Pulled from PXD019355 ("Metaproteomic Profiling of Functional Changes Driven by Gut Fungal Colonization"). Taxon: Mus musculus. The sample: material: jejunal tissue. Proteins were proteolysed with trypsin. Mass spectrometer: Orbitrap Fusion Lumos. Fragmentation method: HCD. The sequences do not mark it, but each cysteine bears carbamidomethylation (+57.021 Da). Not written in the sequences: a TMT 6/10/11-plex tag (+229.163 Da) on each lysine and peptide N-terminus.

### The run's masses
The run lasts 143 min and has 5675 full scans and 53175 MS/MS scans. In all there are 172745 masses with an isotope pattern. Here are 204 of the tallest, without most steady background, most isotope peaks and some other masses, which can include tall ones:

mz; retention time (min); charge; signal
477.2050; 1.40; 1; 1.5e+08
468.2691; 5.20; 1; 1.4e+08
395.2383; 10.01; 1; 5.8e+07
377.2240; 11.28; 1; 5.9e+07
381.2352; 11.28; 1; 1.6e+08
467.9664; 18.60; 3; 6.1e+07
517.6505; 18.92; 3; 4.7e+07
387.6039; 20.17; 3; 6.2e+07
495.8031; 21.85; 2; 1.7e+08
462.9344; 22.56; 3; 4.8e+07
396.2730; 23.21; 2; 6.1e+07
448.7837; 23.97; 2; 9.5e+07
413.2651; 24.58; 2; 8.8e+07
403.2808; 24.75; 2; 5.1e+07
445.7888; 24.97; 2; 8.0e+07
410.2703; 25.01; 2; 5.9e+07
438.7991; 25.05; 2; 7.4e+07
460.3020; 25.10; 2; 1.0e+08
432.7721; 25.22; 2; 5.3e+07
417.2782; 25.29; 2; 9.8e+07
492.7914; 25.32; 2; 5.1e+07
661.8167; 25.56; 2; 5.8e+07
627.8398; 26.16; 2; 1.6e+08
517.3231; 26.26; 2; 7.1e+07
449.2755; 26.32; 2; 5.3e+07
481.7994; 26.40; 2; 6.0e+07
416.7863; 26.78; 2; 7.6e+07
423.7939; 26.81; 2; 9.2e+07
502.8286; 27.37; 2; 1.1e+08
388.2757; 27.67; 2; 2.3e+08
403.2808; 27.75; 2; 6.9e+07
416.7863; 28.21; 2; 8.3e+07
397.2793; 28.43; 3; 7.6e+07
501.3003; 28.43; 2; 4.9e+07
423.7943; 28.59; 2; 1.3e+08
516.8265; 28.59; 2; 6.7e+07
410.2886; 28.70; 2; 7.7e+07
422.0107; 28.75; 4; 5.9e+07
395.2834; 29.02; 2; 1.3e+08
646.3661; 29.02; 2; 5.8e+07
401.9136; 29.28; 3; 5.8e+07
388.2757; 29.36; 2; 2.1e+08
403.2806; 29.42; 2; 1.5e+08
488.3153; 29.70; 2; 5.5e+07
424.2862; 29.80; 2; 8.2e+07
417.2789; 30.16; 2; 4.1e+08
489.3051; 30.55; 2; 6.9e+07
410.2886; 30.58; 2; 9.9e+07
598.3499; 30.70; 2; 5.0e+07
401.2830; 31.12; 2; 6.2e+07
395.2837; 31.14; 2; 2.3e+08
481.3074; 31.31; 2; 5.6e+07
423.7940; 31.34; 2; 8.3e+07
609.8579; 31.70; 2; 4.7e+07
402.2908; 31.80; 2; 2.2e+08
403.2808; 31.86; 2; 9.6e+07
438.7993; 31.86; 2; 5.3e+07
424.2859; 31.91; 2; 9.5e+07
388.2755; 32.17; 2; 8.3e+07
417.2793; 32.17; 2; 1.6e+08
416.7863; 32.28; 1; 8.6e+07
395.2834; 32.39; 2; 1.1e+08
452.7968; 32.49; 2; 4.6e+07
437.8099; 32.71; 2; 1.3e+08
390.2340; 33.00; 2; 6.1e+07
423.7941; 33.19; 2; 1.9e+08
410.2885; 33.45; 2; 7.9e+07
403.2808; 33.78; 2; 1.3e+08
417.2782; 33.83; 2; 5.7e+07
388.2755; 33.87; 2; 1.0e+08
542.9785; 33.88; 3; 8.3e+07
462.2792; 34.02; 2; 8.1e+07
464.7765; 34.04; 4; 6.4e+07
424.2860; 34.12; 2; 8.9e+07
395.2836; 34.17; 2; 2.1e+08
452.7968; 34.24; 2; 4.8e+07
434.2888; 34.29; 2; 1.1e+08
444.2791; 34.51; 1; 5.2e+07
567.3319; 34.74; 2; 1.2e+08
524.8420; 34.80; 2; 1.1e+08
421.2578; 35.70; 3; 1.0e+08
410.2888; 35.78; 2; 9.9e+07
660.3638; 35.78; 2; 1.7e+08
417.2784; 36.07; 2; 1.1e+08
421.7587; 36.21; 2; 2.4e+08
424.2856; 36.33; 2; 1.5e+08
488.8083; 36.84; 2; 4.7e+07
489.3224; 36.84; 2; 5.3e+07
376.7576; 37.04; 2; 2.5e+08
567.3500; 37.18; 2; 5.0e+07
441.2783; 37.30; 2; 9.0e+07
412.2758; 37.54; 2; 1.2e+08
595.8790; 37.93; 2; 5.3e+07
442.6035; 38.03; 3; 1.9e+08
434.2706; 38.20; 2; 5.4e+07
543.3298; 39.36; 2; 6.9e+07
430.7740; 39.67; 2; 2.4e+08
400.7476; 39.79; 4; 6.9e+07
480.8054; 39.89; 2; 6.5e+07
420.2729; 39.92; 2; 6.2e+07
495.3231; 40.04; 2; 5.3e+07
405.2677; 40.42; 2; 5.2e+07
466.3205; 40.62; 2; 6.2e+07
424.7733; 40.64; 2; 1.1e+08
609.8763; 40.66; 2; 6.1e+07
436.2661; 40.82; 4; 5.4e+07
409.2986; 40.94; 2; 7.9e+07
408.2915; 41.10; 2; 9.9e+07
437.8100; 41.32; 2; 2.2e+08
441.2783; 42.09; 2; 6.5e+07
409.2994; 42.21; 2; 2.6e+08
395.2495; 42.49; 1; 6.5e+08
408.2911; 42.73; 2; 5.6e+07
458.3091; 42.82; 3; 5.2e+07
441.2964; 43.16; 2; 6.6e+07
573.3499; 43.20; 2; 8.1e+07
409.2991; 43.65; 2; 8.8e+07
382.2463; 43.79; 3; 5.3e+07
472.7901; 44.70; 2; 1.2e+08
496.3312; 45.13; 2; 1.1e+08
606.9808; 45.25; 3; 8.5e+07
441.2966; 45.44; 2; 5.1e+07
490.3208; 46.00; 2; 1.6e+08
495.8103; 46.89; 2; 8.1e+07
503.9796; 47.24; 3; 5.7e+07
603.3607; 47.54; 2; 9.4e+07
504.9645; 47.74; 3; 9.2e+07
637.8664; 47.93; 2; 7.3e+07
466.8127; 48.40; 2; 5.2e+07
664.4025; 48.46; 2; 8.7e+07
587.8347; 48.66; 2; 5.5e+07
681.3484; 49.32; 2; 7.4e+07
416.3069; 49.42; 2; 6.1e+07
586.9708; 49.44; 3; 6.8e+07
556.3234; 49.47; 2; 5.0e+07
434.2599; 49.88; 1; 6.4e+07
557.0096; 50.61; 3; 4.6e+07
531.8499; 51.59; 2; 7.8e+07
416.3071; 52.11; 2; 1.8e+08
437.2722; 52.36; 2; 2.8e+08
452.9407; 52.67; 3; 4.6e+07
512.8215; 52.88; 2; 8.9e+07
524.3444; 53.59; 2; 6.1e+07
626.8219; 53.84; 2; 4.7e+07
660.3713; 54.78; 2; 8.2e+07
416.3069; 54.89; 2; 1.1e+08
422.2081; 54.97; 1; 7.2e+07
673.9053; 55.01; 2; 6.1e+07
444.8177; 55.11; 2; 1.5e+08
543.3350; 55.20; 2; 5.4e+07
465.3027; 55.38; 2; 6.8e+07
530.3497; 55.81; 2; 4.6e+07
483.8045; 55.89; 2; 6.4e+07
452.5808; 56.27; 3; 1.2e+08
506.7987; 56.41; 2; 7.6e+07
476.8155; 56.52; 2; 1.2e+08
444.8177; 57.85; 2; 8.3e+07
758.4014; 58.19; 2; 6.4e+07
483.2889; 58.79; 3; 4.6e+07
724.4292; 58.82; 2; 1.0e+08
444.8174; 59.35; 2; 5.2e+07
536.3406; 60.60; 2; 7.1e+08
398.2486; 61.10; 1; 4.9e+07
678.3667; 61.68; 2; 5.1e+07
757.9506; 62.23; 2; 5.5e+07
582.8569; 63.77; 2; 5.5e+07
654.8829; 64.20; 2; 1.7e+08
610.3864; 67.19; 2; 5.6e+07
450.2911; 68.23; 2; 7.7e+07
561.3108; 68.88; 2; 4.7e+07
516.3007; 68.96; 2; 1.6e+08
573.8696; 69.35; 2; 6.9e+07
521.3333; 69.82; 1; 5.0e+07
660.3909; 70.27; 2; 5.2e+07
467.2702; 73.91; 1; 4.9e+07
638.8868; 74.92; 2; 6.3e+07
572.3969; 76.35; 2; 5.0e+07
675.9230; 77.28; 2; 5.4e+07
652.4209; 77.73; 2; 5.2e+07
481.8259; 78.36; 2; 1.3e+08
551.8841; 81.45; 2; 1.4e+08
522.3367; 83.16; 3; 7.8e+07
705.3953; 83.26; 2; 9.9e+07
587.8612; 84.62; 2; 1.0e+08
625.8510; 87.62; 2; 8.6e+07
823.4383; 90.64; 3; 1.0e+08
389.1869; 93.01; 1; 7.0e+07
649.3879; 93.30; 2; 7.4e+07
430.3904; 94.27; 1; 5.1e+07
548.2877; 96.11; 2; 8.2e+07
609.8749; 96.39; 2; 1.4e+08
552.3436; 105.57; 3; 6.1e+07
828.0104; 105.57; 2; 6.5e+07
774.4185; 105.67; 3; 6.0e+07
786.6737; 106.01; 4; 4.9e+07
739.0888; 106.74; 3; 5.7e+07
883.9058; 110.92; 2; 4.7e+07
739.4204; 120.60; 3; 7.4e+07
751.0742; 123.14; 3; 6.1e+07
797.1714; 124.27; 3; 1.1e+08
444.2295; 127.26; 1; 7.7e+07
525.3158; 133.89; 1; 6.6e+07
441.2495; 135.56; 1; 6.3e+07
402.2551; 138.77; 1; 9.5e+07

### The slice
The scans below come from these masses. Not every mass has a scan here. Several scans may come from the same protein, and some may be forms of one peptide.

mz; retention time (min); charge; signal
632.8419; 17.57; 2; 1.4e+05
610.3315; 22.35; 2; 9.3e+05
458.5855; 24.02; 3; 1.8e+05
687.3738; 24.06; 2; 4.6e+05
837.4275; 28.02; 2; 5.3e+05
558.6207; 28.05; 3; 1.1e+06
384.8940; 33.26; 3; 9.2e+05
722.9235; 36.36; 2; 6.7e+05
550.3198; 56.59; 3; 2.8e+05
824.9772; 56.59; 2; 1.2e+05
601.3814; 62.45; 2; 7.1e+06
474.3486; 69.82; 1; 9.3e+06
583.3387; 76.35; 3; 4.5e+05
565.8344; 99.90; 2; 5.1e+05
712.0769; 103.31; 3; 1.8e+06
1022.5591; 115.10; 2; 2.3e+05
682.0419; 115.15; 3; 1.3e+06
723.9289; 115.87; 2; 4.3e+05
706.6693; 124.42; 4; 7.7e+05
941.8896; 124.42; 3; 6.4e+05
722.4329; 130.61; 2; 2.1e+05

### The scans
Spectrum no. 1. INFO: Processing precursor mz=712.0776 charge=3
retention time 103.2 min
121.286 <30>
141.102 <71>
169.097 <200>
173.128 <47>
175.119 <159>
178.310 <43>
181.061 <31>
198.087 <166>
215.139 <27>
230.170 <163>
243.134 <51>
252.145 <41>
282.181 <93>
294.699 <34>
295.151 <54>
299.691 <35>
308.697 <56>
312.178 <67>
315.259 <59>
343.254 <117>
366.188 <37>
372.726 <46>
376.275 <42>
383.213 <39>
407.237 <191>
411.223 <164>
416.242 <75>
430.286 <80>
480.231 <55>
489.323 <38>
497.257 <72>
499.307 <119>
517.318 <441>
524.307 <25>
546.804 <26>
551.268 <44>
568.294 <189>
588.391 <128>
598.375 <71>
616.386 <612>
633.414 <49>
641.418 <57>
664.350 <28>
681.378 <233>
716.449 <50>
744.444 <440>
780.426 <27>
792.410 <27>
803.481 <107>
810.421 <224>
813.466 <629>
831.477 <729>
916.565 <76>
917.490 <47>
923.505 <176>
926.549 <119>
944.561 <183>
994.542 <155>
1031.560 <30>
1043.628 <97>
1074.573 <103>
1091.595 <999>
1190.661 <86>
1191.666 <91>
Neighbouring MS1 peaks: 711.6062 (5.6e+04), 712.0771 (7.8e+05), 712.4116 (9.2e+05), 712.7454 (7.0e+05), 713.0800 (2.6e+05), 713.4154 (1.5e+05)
Top candidate: ISSVQSIVPALEIANAHR
Chance of being right: 0.99
Protein: 60 kDa heat shock protein, mitochondrial (Hspd1, P63038)
Annotation: y1 (175.12), y2 (312.18), y3 (383.21), y4 (497.26), y5 (568.29), y6 (681.38), y7 (810.42), y8 (923.51), y9 (994.54), y10 (1091.60), y11 (1190.66), b1 (343.25), b2 (430.29), b3 (517.32), b4 (616.39), b5 (744.44), b6 (831.48), b7 (944.56), b8 (1043.63), y2-NH3 (295.15), y3-NH3 (366.19), y4-NH3 (480.23), y5-NH3 (551.27), y6-NH3 (664.35), y7-H2O (792.41), y10-NH3 (1074.57), b3-H2O (499.31), b4-H2O (598.38), b6-H2O (813.47), b7-H2O (926.55), a1 (315.26), a3 (489.32), a4 (588.39), a5 (716.45), a6 (803.48), a7 (916.57), PA-CO internal (141.10), PA internal (169.10), LE-CO internal (215.14), LE internal (243.13), PAL internal (282.18), PALE internal (411.22), PALEI internal (524.31), whole tag (230.17), y11 iso1 (1191.67)

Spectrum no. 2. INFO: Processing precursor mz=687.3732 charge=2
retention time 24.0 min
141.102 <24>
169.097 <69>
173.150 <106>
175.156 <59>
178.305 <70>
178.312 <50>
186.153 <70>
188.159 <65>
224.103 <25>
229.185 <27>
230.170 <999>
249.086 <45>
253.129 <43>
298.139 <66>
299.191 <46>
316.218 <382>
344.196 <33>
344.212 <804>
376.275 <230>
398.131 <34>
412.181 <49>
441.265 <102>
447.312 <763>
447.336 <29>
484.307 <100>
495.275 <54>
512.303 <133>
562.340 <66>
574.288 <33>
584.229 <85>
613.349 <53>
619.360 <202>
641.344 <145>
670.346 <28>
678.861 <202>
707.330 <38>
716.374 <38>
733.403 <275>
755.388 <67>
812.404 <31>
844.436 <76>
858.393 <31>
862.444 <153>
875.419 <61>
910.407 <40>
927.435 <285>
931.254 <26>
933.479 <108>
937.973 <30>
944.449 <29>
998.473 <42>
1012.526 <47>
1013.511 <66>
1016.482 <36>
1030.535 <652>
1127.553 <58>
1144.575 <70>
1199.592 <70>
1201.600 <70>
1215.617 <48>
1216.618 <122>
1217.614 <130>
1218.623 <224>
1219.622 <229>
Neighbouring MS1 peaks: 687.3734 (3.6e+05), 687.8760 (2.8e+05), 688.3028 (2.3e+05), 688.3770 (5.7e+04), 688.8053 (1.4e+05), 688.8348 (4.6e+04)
Top candidate: NPAENGDAK
Chance of being right: 0.99
Protein: Non-histone chromosomal protein HMG-17 (Hmgn2, P09602)
Annotation: y1 (376.28), y2 (447.31), y3 (562.34), y4 (619.36), y5 (733.40), y6 (862.44), y7 (933.48), y8 (1030.54), b1 (344.21), b2 (441.27), b3 (512.30), b4 (641.34), b5 (755.39), b6 (812.40), b7 (927.44), b8 (998.47), y5-NH3 (716.37), y6-H2O (844.44), y8-H2O (1012.53), y8-NH3 (1013.51), b3-NH3 (495.28), b7-NH3 (910.41), a1 (316.22), a3 (484.31), a4 (613.35), precursor-NH3++ (678.86), PA-CO internal (141.10), PA internal (169.10), PAE internal (298.14), PAEN internal (412.18), PAENGD internal (584.23), whole tag (230.17)

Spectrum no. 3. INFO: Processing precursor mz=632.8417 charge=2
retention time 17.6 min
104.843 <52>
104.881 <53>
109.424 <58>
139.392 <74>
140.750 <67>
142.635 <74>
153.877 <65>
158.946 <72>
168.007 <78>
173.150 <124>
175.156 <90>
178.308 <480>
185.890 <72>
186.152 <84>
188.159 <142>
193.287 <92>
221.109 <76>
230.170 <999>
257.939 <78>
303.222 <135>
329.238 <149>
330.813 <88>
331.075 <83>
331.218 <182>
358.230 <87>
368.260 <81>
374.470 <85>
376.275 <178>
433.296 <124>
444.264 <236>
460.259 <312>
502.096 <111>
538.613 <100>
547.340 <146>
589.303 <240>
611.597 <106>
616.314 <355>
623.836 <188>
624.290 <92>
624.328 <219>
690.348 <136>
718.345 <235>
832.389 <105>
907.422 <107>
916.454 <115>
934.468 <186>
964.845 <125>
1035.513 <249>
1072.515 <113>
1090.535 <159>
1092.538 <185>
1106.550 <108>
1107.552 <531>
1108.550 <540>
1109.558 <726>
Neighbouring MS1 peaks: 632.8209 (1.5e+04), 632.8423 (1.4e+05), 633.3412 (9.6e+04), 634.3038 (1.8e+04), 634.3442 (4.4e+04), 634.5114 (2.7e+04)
Top candidate: TEEENGK
Chance of being right: 0.99
Protein: Pyridoxal-dependent decarboxylase domain-containing protein 1 (Pdxdc1, Q99K01)
Annotation: y1 (376.28), y2 (433.30), y3 (547.34), y6 (934.47), b1 (331.22), b2 (460.26), b3 (589.30), b4 (718.35), b5 (832.39), y6-H2O (916.45), a1 (303.22), a4 (690.35), precursor-H2O++ (623.84), precursor-NH3++ (624.33), whole tag (230.17)

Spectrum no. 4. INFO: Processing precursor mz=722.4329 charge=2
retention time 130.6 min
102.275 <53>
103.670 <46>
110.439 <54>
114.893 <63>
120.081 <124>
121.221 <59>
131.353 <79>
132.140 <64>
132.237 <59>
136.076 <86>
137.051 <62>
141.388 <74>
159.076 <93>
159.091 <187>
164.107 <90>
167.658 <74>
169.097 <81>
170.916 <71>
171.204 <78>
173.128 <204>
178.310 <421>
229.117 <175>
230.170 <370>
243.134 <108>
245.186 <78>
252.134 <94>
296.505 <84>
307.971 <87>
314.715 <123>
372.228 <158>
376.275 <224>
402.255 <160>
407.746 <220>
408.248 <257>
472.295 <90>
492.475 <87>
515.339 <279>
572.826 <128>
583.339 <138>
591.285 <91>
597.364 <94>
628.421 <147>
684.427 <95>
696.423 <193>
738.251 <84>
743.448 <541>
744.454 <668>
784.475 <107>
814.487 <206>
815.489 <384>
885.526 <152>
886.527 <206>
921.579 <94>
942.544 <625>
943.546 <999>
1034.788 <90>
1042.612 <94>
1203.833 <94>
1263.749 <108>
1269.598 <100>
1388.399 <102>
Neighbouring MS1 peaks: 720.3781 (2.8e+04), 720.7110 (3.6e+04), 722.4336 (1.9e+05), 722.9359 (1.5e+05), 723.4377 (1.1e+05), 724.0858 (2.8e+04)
Top candidate: TALLDAAGVASLL
Chance of being right: 0.99
Protein: 60 kDa heat shock protein, mitochondrial (Hspd1, P63038)
Annotation: y2 (245.19), y11 (1042.61), b2 (402.26), b3 (515.34), b4 (628.42), b5 (743.45), b6 (814.49), b7 (885.53), b8 (942.54), whole tag (230.17)

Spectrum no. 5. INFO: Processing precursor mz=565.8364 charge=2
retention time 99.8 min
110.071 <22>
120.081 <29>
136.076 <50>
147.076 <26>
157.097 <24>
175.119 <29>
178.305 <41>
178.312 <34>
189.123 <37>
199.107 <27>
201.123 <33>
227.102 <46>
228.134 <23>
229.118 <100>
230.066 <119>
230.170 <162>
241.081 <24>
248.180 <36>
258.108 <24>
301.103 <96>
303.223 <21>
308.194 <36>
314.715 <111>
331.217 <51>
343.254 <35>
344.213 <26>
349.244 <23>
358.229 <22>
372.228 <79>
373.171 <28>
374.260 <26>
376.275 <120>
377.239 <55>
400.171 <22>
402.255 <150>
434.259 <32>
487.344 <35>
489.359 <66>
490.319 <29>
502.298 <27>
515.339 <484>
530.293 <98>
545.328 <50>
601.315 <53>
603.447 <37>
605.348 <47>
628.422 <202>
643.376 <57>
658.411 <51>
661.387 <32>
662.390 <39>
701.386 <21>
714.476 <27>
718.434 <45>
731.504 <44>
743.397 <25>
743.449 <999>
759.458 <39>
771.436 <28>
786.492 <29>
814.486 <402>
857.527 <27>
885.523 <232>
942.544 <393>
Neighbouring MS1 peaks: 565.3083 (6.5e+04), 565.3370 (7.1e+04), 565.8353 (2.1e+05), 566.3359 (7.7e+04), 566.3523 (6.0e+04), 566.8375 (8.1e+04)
Against scan 4, the neutral mass is about 313.19 Da lighter. Recurring here: that scan's b2, b3, b4, b5, b6, b7 and b8.
Top candidate: TALLDAAGVA
Chance of being right: 0.99
Protein: 60 kDa heat shock protein, mitochondrial (Hspd1, P63038)
Annotation: y2 (189.12), b1 (331.22), b2 (402.26), b3 (515.34), b4 (628.42), b5 (743.45), b6 (814.49), b7 (885.52), b8 (942.54), y3-H2O (228.13), a1 (303.22), a2 (374.26), a3 (487.34), a6 (786.49), a7 (857.53), GV internal (157.10), LD-CO internal (201.12), LD internal (229.12), DAA internal (258.11), whole tag (230.17)

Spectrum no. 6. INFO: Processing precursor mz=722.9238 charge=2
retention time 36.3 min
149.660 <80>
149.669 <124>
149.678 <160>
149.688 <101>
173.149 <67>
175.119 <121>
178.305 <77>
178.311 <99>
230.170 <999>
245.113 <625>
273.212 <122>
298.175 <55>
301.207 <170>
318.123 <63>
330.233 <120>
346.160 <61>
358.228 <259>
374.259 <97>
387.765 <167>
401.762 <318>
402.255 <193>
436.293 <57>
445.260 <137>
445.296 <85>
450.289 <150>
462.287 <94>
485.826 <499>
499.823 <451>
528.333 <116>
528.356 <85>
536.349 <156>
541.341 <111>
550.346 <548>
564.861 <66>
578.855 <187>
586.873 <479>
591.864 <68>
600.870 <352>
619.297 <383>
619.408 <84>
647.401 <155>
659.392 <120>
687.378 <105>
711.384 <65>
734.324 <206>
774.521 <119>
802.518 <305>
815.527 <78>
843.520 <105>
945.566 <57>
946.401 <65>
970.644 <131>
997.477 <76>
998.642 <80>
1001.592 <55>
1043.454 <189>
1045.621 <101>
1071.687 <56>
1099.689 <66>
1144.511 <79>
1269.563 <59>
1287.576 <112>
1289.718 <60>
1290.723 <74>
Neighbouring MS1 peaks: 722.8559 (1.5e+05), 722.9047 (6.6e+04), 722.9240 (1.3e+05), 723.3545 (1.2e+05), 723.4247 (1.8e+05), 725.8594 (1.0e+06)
Top candidate: QSKPVTTPE
Chance of being right: 0.99
Protein: 60 kDa heat shock protein, mitochondrial (Hspd1, P63038)
Annotation: y2 (245.11), y3 (346.16), b1 (358.23), b2 (445.26), b3 (802.52), b4++ (450.29), b5 (998.64), b5++ (499.82), b6 (1099.69), b6++ (550.35), b7++ (600.87), b6-H2O++ (541.34), b7-H2O++ (591.86), a1 (330.23), a3 (774.52), a5 (970.64), a6 (1071.69), PVT internal (298.18), whole tag (230.17)

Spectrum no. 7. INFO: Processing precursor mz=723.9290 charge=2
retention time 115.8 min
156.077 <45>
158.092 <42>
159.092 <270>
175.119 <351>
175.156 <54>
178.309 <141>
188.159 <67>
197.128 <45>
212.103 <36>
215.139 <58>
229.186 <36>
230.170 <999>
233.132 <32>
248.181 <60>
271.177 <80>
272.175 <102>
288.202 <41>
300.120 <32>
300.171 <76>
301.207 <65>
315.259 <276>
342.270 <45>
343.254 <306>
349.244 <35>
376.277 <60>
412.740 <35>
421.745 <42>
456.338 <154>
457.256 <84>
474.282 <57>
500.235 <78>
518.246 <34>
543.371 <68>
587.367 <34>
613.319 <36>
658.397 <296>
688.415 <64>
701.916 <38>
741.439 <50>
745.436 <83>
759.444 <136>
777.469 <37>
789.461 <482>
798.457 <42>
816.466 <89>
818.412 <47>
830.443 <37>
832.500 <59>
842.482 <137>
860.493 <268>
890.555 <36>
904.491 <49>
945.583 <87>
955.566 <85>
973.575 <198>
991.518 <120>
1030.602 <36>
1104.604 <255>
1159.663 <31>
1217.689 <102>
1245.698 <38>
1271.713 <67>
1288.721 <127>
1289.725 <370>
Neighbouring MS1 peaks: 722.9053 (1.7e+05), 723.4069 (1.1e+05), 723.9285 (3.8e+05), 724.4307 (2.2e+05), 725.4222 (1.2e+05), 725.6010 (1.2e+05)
Top candidate: ILSDTTLWLR
Chance of being right: 0.99
Protein: Pyridoxal-dependent decarboxylase domain-containing protein 1 (Pdxdc1, Q99K01)
Annotation: y1 (175.12), y2 (288.20), y3 (474.28), y4 (587.37), y5 (688.42), y6 (789.46), y7 (904.49), y8 (991.52), y9 (1104.60), b1 (343.25), b2 (456.34), b3 (543.37), b4 (658.40), b5 (759.44), b6 (860.49), b7 (973.58), b8 (1159.66), y1-NH3 (158.09), y2-NH3 (271.18), y3-NH3 (457.26), b5-H2O (741.44), b6-H2O (842.48), b7-H2O (955.57), a1 (315.26), a6 (832.50), a7 (945.58), TL-H2O internal (197.13), TL internal (215.14), LW-CO internal (272.18), LW internal (300.17), imm(W) (159.09), whole tag (230.17)

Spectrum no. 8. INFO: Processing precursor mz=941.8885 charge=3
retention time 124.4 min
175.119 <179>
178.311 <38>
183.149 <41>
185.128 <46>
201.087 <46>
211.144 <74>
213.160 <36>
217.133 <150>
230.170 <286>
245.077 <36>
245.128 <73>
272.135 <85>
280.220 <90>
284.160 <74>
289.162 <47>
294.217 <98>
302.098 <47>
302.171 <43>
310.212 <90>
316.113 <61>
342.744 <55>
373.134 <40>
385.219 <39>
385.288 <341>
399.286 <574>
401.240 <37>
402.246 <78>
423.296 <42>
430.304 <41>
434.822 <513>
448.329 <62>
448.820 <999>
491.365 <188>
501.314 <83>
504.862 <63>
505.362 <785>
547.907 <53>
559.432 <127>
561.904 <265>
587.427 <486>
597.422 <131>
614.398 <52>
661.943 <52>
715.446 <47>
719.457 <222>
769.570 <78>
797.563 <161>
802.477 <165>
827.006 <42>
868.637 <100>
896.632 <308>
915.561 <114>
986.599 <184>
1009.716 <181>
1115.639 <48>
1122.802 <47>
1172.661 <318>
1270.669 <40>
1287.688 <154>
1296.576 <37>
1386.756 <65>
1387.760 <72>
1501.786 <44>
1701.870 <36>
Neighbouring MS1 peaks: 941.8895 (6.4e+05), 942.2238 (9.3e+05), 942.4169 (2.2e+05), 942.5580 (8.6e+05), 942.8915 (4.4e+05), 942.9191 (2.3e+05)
Top candidate: KPLVIIAEDVDGEALSTLVLNR
Chance of being right: 0.99
Protein: 60 kDa heat shock protein, mitochondrial (Hspd1, P63038)
Annotation: y1 (175.12), y2 (289.16), y3 (402.25), y4 (501.31), y5 (614.40), y6 (715.45), y7 (802.48), y8 (915.56), y9 (986.60), y10 (1115.64), y11 (1172.66), y12 (1287.69), y13 (1386.76), y14 (1501.79), y16 (1701.87), b1 (587.43), b1++ (294.22), b2++ (342.74), b3 (797.56), b3++ (399.29), b4 (896.63), b4++ (448.82), b5 (1009.72), b5++ (505.36), b6 (1122.80), b6++ (561.90), b7++ (597.42), b8++ (661.94), b9++ (719.46), y2-NH3 (272.14), y3-NH3 (385.22), y12-NH3 (1270.67), a1 (559.43), a3 (769.57), a4 (868.64), PL-CO internal (183.15), IA internal (185.13), AE internal (201.09), PL internal (211.14), LV internal (213.16), ED internal (245.08), LST-H2O internal (284.16), DGE internal (302.10), LST internal (302.17), PLV internal (310.21), AED internal (316.11), DGEA internal (373.13), STLV internal (401.24), PLVI internal (423.30), whole tag (230.17), y13 iso1 (1387.76)

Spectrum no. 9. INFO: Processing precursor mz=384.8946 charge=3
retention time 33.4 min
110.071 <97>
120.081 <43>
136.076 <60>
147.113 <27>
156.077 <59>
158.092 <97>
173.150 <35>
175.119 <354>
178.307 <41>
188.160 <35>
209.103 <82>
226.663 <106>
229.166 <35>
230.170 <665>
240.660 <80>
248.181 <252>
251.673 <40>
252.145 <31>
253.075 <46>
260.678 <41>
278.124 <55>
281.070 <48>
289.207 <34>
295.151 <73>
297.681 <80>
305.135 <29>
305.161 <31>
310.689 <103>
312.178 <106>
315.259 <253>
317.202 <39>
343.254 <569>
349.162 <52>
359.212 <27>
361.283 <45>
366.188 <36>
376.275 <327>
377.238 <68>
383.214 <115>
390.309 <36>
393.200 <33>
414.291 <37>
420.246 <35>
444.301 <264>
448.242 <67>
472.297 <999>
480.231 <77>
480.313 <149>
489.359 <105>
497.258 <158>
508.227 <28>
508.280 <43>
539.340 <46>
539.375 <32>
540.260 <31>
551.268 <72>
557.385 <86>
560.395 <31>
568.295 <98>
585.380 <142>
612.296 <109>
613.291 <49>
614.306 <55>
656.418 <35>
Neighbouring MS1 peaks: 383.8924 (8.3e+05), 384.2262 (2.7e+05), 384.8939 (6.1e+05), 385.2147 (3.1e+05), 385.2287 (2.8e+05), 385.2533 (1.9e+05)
Compared with scan 1, this peptide measures about 981.55 Da lighter. Recurring here: scan 1's b1, y1, y2, y3, y4 and y5.
Top candidate: LEIANAHR
Chance of being right: 0.99
Protein: 60 kDa heat shock protein, mitochondrial (Hspd1, P63038)
Annotation: y1 (175.12), y2 (312.18), y3 (383.21), y4 (497.26), y5 (568.30), b1 (343.25), b2 (472.30), b3 (585.38), b4 (656.42), y1-NH3 (158.09), y2-NH3 (295.15), y3-NH3 (366.19), y4-NH3 (480.23), y5-NH3 (551.27), a1 (315.26), a2 (444.30), a3 (557.39), AH internal (209.10), imm(H) (110.07), whole tag (230.17)

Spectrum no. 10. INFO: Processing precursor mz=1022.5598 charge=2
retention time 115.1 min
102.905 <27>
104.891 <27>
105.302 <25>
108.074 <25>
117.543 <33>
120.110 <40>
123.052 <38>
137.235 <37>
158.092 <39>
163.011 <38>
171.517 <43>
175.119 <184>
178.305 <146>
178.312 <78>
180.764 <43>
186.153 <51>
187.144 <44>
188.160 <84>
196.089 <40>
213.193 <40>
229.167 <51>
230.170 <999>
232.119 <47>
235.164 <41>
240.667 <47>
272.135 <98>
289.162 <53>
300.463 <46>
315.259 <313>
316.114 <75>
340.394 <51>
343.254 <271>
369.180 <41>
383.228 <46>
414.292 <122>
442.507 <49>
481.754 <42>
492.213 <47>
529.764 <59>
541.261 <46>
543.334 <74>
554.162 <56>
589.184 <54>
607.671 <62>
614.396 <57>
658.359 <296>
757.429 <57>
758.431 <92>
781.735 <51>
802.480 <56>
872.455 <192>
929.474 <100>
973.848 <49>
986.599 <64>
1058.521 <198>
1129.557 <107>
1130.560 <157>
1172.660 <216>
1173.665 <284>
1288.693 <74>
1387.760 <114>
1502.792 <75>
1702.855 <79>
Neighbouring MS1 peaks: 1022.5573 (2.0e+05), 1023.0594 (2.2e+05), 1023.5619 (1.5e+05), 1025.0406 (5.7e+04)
Against scan 8, the neutral mass is about 779.54 Da lighter. Recurring here: scan 8's y1, y2, y5, y7, y9 and y11. Moved by the same mass: scan 8's b6 to 343.25 (b1 here).
Top candidate: IAEDVDGEALSTLVLNR
Chance of being right: 0.99
Protein: 60 kDa heat shock protein, mitochondrial (Hspd1, P63038)
Annotation: y1 (175.12), y2 (289.16), y5 (614.40), y7 (802.48), y9 (986.60), y11 (1172.66), b1 (343.25), b2 (414.29), b3 (543.33), b4 (658.36), b5 (757.43), b6 (872.46), b7 (929.47), b8 (1058.52), b9 (1129.56), y1-NH3 (158.09), y2-NH3 (272.14), a1 (315.26), AED internal (316.11), whole tag (230.17), y11 iso1 (1173.67)

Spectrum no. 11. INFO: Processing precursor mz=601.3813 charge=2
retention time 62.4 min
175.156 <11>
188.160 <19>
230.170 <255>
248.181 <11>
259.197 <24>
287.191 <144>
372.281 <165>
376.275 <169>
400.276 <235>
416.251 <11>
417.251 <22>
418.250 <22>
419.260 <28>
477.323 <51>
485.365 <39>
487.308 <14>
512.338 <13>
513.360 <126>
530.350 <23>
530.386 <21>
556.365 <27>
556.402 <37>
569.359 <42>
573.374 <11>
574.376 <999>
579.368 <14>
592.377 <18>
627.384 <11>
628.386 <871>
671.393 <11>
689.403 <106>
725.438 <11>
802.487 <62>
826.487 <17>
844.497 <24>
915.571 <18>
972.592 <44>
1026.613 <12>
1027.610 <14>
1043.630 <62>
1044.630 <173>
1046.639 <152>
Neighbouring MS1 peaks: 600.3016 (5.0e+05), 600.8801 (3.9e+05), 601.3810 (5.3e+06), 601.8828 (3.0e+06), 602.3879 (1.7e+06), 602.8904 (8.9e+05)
Top candidate: GIIDPTK
Chance of being right: 0.99
Protein: 60 kDa heat shock protein, mitochondrial (Hspd1, P63038) (or a close relative)
Annotation: y1 (376.28), y2 (477.32), y3 (574.38), y4 (689.40), y5 (802.49), y6 (915.57), b1 (287.19), b2 (400.28), b3 (513.36), b4 (628.39), b5 (725.44), b6 (826.49), y3-H2O (556.37), y4-H2O (671.39), a1 (259.20), a2 (372.28), a3 (485.37), precursor-H2O++ (592.38), whole tag (230.17)

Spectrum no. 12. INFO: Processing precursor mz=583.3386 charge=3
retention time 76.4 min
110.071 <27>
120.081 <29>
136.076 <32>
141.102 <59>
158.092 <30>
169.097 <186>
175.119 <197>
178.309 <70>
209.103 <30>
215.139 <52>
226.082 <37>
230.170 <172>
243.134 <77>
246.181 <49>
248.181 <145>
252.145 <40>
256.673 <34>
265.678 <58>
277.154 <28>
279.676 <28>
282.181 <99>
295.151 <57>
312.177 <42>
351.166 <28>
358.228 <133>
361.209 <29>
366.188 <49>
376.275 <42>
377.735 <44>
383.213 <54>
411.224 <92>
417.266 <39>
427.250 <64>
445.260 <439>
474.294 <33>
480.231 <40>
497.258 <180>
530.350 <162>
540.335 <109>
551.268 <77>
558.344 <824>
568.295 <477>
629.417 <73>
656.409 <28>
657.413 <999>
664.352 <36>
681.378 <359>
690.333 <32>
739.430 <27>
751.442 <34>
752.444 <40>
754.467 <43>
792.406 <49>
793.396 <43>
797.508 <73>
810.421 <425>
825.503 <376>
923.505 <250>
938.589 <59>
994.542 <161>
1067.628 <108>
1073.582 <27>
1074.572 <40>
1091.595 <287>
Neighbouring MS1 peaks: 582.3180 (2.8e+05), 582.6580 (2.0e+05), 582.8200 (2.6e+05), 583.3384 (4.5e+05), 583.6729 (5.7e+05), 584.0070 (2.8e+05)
Compared with scan 1, this peptide measures about 386.22 Da lighter. The peaks in common include scan 1's y3, y4, y5, y6, y7, y8, y9 and y10. Shifted by that mass: that scan's b5 to 358.23 (b1 here), b6 to 445.26 (b2 here), b7 to 558.34 (b3 here), b8 to 657.41 (b4 here).
Top candidate: QSIVPALEIANAHR
Chance of being right: 0.99
Protein: 60 kDa heat shock protein, mitochondrial (Hspd1, P63038)
Annotation: y1 (175.12), y2 (312.18), y3 (383.21), y4 (497.26), y5 (568.30), y6 (681.38), y7 (810.42), y8 (923.51), y9 (994.54), y10 (1091.60), b1 (358.23), b2 (445.26), b3 (558.34), b4 (657.41), b5 (754.47), b6 (825.50), b7 (938.59), b8 (1067.63), y1-NH3 (158.09), y2-NH3 (295.15), y3-NH3 (366.19), y4-NH3 (480.23), y5-NH3 (551.27), y6-NH3 (664.35), y7-H2O (792.41), y7-NH3 (793.40), y10-H2O (1073.58), y10-NH3 (1074.57), b2-H2O (427.25), b3-H2O (540.34), a2 (417.27), a3 (530.35), a4 (629.42), a6 (797.51), PA-CO internal (141.10), PA internal (169.10), AH internal (209.10), LE-CO internal (215.14), LE internal (243.13), PAL internal (282.18), PALE internal (411.22), imm(H) (110.07), whole tag (230.17)

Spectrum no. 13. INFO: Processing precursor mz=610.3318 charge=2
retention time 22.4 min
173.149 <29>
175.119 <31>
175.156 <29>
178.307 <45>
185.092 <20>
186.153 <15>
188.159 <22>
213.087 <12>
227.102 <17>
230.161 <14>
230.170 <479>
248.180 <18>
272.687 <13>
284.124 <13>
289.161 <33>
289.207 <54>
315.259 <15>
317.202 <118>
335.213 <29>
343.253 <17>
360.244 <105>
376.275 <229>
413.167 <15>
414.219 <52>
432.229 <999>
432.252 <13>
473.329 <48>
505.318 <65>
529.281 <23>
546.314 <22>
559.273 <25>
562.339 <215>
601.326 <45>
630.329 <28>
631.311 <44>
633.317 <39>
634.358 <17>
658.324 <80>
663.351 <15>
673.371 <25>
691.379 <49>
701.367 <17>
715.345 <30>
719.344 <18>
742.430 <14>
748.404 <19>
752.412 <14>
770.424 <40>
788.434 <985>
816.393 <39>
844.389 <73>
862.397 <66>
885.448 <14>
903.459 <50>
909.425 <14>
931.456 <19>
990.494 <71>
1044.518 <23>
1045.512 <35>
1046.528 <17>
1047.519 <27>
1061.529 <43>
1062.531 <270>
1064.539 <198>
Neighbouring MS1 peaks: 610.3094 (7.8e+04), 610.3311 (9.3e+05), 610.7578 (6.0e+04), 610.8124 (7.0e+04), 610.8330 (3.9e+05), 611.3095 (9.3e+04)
Top candidate: SDPEGEK
Chance of being right: 0.99
Protein: Pyridoxal-dependent decarboxylase domain-containing protein 1 (Pdxdc1, Q99K01)
Annotation: y1 (376.28), y2 (505.32), y3 (562.34), y4 (691.38), y5 (788.43), y6 (903.46), b1 (317.20), b2 (432.23), b3 (529.28), b4 (658.32), b5 (715.35), b6 (844.39), y4-H2O (673.37), y5-H2O (770.42), y6-H2O (885.45), b2-H2O (414.22), a1 (289.21), a4 (630.33), a6 (816.39), precursor-H2O++ (601.33), DP-CO internal (185.09), DP internal (213.09), PE internal (227.10), PEG internal (284.12), PEGE internal (413.17), whole tag (230.17)

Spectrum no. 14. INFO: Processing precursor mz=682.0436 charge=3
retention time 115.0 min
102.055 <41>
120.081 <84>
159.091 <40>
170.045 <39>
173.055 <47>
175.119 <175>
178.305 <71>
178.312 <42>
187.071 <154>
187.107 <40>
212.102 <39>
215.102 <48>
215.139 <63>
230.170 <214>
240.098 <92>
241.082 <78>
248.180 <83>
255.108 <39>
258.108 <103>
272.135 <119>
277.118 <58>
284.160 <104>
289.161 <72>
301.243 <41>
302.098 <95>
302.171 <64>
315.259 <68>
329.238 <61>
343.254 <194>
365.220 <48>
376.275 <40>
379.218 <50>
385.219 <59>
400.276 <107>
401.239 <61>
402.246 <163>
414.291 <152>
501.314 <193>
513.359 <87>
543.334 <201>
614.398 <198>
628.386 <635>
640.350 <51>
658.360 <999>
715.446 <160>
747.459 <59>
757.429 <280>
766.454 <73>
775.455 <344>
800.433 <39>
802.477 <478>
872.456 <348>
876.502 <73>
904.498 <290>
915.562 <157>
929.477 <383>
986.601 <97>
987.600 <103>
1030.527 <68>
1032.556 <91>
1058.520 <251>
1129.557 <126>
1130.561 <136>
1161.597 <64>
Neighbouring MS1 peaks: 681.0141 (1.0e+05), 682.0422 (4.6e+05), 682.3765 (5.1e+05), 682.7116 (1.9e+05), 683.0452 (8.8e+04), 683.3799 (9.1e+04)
The same neutral mass as scan 10, at another charge and at about the same time. Recurring here: scan 10's b7, b8, b9, y1, y2, y5, y7 and y9.
Top candidate: IAEDVDGEALSTLVLNR
Chance of being right: 0.99
Protein: 60 kDa heat shock protein, mitochondrial (Hspd1, P63038)
Annotation: y1 (175.12), y2 (289.16), y3 (402.25), y4 (501.31), y5 (614.40), y6 (715.45), y7 (802.48), y8 (915.56), y9 (986.60), b1 (343.25), b2 (414.29), b3 (543.33), b4 (658.36), b5 (757.43), b6 (872.46), b7 (929.48), b8 (1058.52), b9 (1129.56), y2-NH3 (272.14), y3-NH3 (385.22), b4-H2O (640.35), a1 (315.26), a8 (1030.53), DG internal (173.06), GE internal (187.07), DV-CO internal (187.11), DV internal (215.10), TL internal (215.14), GEA-H2O internal (240.10), GEA internal (258.11), LST-H2O internal (284.16), DGE internal (302.10), LST internal (302.17), STLV internal (401.24), imm(E) (102.06), whole tag (230.17), y9 iso1 (987.60), b9 iso1 (1130.56)

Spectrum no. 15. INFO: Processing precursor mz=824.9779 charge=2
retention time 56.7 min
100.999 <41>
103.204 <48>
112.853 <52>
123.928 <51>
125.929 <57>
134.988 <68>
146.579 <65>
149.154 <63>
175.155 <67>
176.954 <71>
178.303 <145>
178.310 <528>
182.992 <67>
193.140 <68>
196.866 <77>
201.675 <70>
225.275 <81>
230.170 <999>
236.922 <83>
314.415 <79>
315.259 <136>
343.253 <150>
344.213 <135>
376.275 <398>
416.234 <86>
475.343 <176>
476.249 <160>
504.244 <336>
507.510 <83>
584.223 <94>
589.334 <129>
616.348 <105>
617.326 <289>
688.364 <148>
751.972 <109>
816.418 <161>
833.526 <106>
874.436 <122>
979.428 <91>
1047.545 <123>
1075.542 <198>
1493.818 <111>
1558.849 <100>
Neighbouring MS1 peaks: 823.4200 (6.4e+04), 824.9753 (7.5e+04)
Top candidate: NCIAQTSAVVK
Chance of being right: 0.99
Protein: Protein MIX23 (Mix23, Q8R3Q6)
Annotation: y1 (376.28), y2 (475.34), y6 (833.53), b1 (344.21), b2 (504.24), b3 (617.33), b4 (688.36), b5 (816.42), b8 (1075.54), a2 (476.25), a3 (589.33), a8 (1047.55), whole tag (230.17)

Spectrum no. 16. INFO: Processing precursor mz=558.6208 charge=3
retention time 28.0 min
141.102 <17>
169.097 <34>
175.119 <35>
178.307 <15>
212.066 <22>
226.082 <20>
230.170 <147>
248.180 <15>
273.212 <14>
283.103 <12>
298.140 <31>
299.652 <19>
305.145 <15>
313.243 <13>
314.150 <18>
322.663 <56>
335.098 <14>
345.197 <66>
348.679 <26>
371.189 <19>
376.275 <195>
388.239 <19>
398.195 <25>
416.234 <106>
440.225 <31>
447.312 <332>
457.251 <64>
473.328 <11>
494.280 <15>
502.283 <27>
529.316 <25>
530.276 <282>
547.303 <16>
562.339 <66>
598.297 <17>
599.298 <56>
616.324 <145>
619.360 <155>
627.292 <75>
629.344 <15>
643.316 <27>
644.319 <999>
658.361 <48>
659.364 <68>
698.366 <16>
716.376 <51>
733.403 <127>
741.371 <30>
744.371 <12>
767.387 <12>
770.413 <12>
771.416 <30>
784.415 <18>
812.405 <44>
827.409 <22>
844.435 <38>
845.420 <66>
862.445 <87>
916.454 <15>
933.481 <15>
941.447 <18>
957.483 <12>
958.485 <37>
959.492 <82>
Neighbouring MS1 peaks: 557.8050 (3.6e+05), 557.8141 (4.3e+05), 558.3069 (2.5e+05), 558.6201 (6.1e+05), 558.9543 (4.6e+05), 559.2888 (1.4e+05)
Relative to scan 2, the neutral mass is about 300.11 Da heavier. Recurring here: that scan's y1, y2, y3, y4, y5, y6 and y7. Moved by the same mass: scan 2's b1 to 644.32 (b4 here), b2 to 741.37 (b5 here), b3 to 812.41 (b6 here), b4 to 941.45 (b7 here).
Top candidate: DANNPAENGDAK
Chance of being right: 0.99
Protein: Non-histone chromosomal protein HMG-17 (Hmgn2, P09602)
Annotation: y1 (376.28), y2 (447.31), y3 (562.34), y4 (619.36), y5 (733.40), y6 (862.45), y7 (933.48), b1 (345.20), b2 (416.23), b3 (530.28), b4 (644.32), b5 (741.37), b6 (812.41), b7 (941.45), y5-NH3 (716.38), y6-H2O (844.44), y6-NH3 (845.42), y7-NH3 (916.45), b4-NH3 (627.29), a2 (388.24), a3 (502.28), a4 (616.32), a6 (784.42), PA-CO internal (141.10), PA internal (169.10), PAE internal (298.14), whole tag (230.17)
Probably co-isolated: DALEPGQR [z=2] - y1 (175.12), y4 (457.25), b3 (529.32), b4 (658.36), y7 (770.41)

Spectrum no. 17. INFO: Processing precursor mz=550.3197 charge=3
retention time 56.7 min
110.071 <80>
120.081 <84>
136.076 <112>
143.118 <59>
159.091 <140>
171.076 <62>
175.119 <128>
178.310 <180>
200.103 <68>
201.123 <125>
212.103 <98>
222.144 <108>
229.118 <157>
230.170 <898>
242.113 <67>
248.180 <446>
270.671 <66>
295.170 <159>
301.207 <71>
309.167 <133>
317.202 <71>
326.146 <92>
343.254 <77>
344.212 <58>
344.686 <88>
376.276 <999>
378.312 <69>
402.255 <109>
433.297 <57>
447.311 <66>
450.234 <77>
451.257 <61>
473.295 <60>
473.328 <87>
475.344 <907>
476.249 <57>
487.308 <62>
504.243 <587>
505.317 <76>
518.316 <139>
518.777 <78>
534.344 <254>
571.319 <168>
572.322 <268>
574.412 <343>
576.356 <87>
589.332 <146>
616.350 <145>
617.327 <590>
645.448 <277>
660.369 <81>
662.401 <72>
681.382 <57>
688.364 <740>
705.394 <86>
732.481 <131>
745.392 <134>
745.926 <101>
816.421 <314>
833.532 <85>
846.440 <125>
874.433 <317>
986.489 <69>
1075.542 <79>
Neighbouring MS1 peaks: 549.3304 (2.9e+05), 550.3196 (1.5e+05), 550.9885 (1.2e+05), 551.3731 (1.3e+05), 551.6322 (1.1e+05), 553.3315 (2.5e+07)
Same neutral mass as scan 15, at another charge and at about the same time. Recurring here: scan 15's b2, b3, b4, b5, b8, y1, y2 and y6.
Top candidate: NCIAQTSAVVK
Chance of being right: 0.99
Protein: Protein MIX23 (Mix23, Q8R3Q6)
Annotation: y1 (376.28), y2 (475.34), y3 (574.41), y4 (645.45), y5 (732.48), y6 (833.53), b1 (344.21), b2 (504.24), b3 (617.33), b4 (688.36), b5 (816.42), b8 (1075.54), b7-H2O (986.49), a2 (476.25), a3 (589.33), a4 (660.37), AQ internal (200.10), whole tag (230.17)

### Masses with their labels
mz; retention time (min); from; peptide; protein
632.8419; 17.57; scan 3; TEEENGK; Pdxdc1
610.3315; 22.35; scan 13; SDPEGEK; Pdxdc1
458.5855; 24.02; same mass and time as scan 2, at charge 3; NPAENGDAK; Hmgn2
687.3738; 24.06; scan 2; NPAENGDAK; Hmgn2
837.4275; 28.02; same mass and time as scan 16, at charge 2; DANNPAENGDAK; Hmgn2
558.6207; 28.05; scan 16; DANNPAENGDAK; Hmgn2
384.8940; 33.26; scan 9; LEIANAHR; Hspd1
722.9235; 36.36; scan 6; QSKPVTTPE; Hspd1
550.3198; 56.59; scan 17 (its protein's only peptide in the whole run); NCIAQTSAVVK; Mix23 (rests on one peptide)
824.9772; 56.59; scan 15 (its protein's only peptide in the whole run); NCIAQTSAVVK; Mix23 (rests on one peptide)
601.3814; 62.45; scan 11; GIIDPTK; Hspd1 (or a close relative)
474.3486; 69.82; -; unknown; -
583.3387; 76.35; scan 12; QSIVPALEIANAHR; Hspd1
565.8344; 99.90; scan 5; TALLDAAGVA; Hspd1
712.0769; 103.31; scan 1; ISSVQSIVPALEIANAHR; Hspd1
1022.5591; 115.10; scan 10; IAEDVDGEALSTLVLNR; Hspd1
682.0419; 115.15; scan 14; IAEDVDGEALSTLVLNR; Hspd1
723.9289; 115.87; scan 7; ILSDTTLWLR; Pdxdc1
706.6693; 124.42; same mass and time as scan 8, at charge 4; KPLVIIAEDVDGEALSTLVLNR; Hspd1
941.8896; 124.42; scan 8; KPLVIIAEDVDGEALSTLVLNR; Hspd1
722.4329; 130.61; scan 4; TALLDAAGVASLL; Hspd1

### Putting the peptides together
- Scans 1, 4, 5, 6, 8, 9, 10, 11, 12 and 14: 9 peptides of 60 kDa heat shock protein, mitochondrial (Hspd1, P63038). These scans cover residues 158-166, 251-290, 517-523 and 527-539 of its 573 residues. 1 of the peptides could also come from a close relative.
- Scans 2 and 16: 2 peptides of Non-histone chromosomal protein HMG-17 (Hmgn2, P09602). These scans cover residues 65-76 of its 90 residues.
- Scans 3, 7 and 13: 3 peptides of Pyridoxal-dependent decarboxylase domain-containing protein 1 (Pdxdc1, Q99K01). These scans cover residues 34-40, 117-126 and 537-543 of its 787 residues.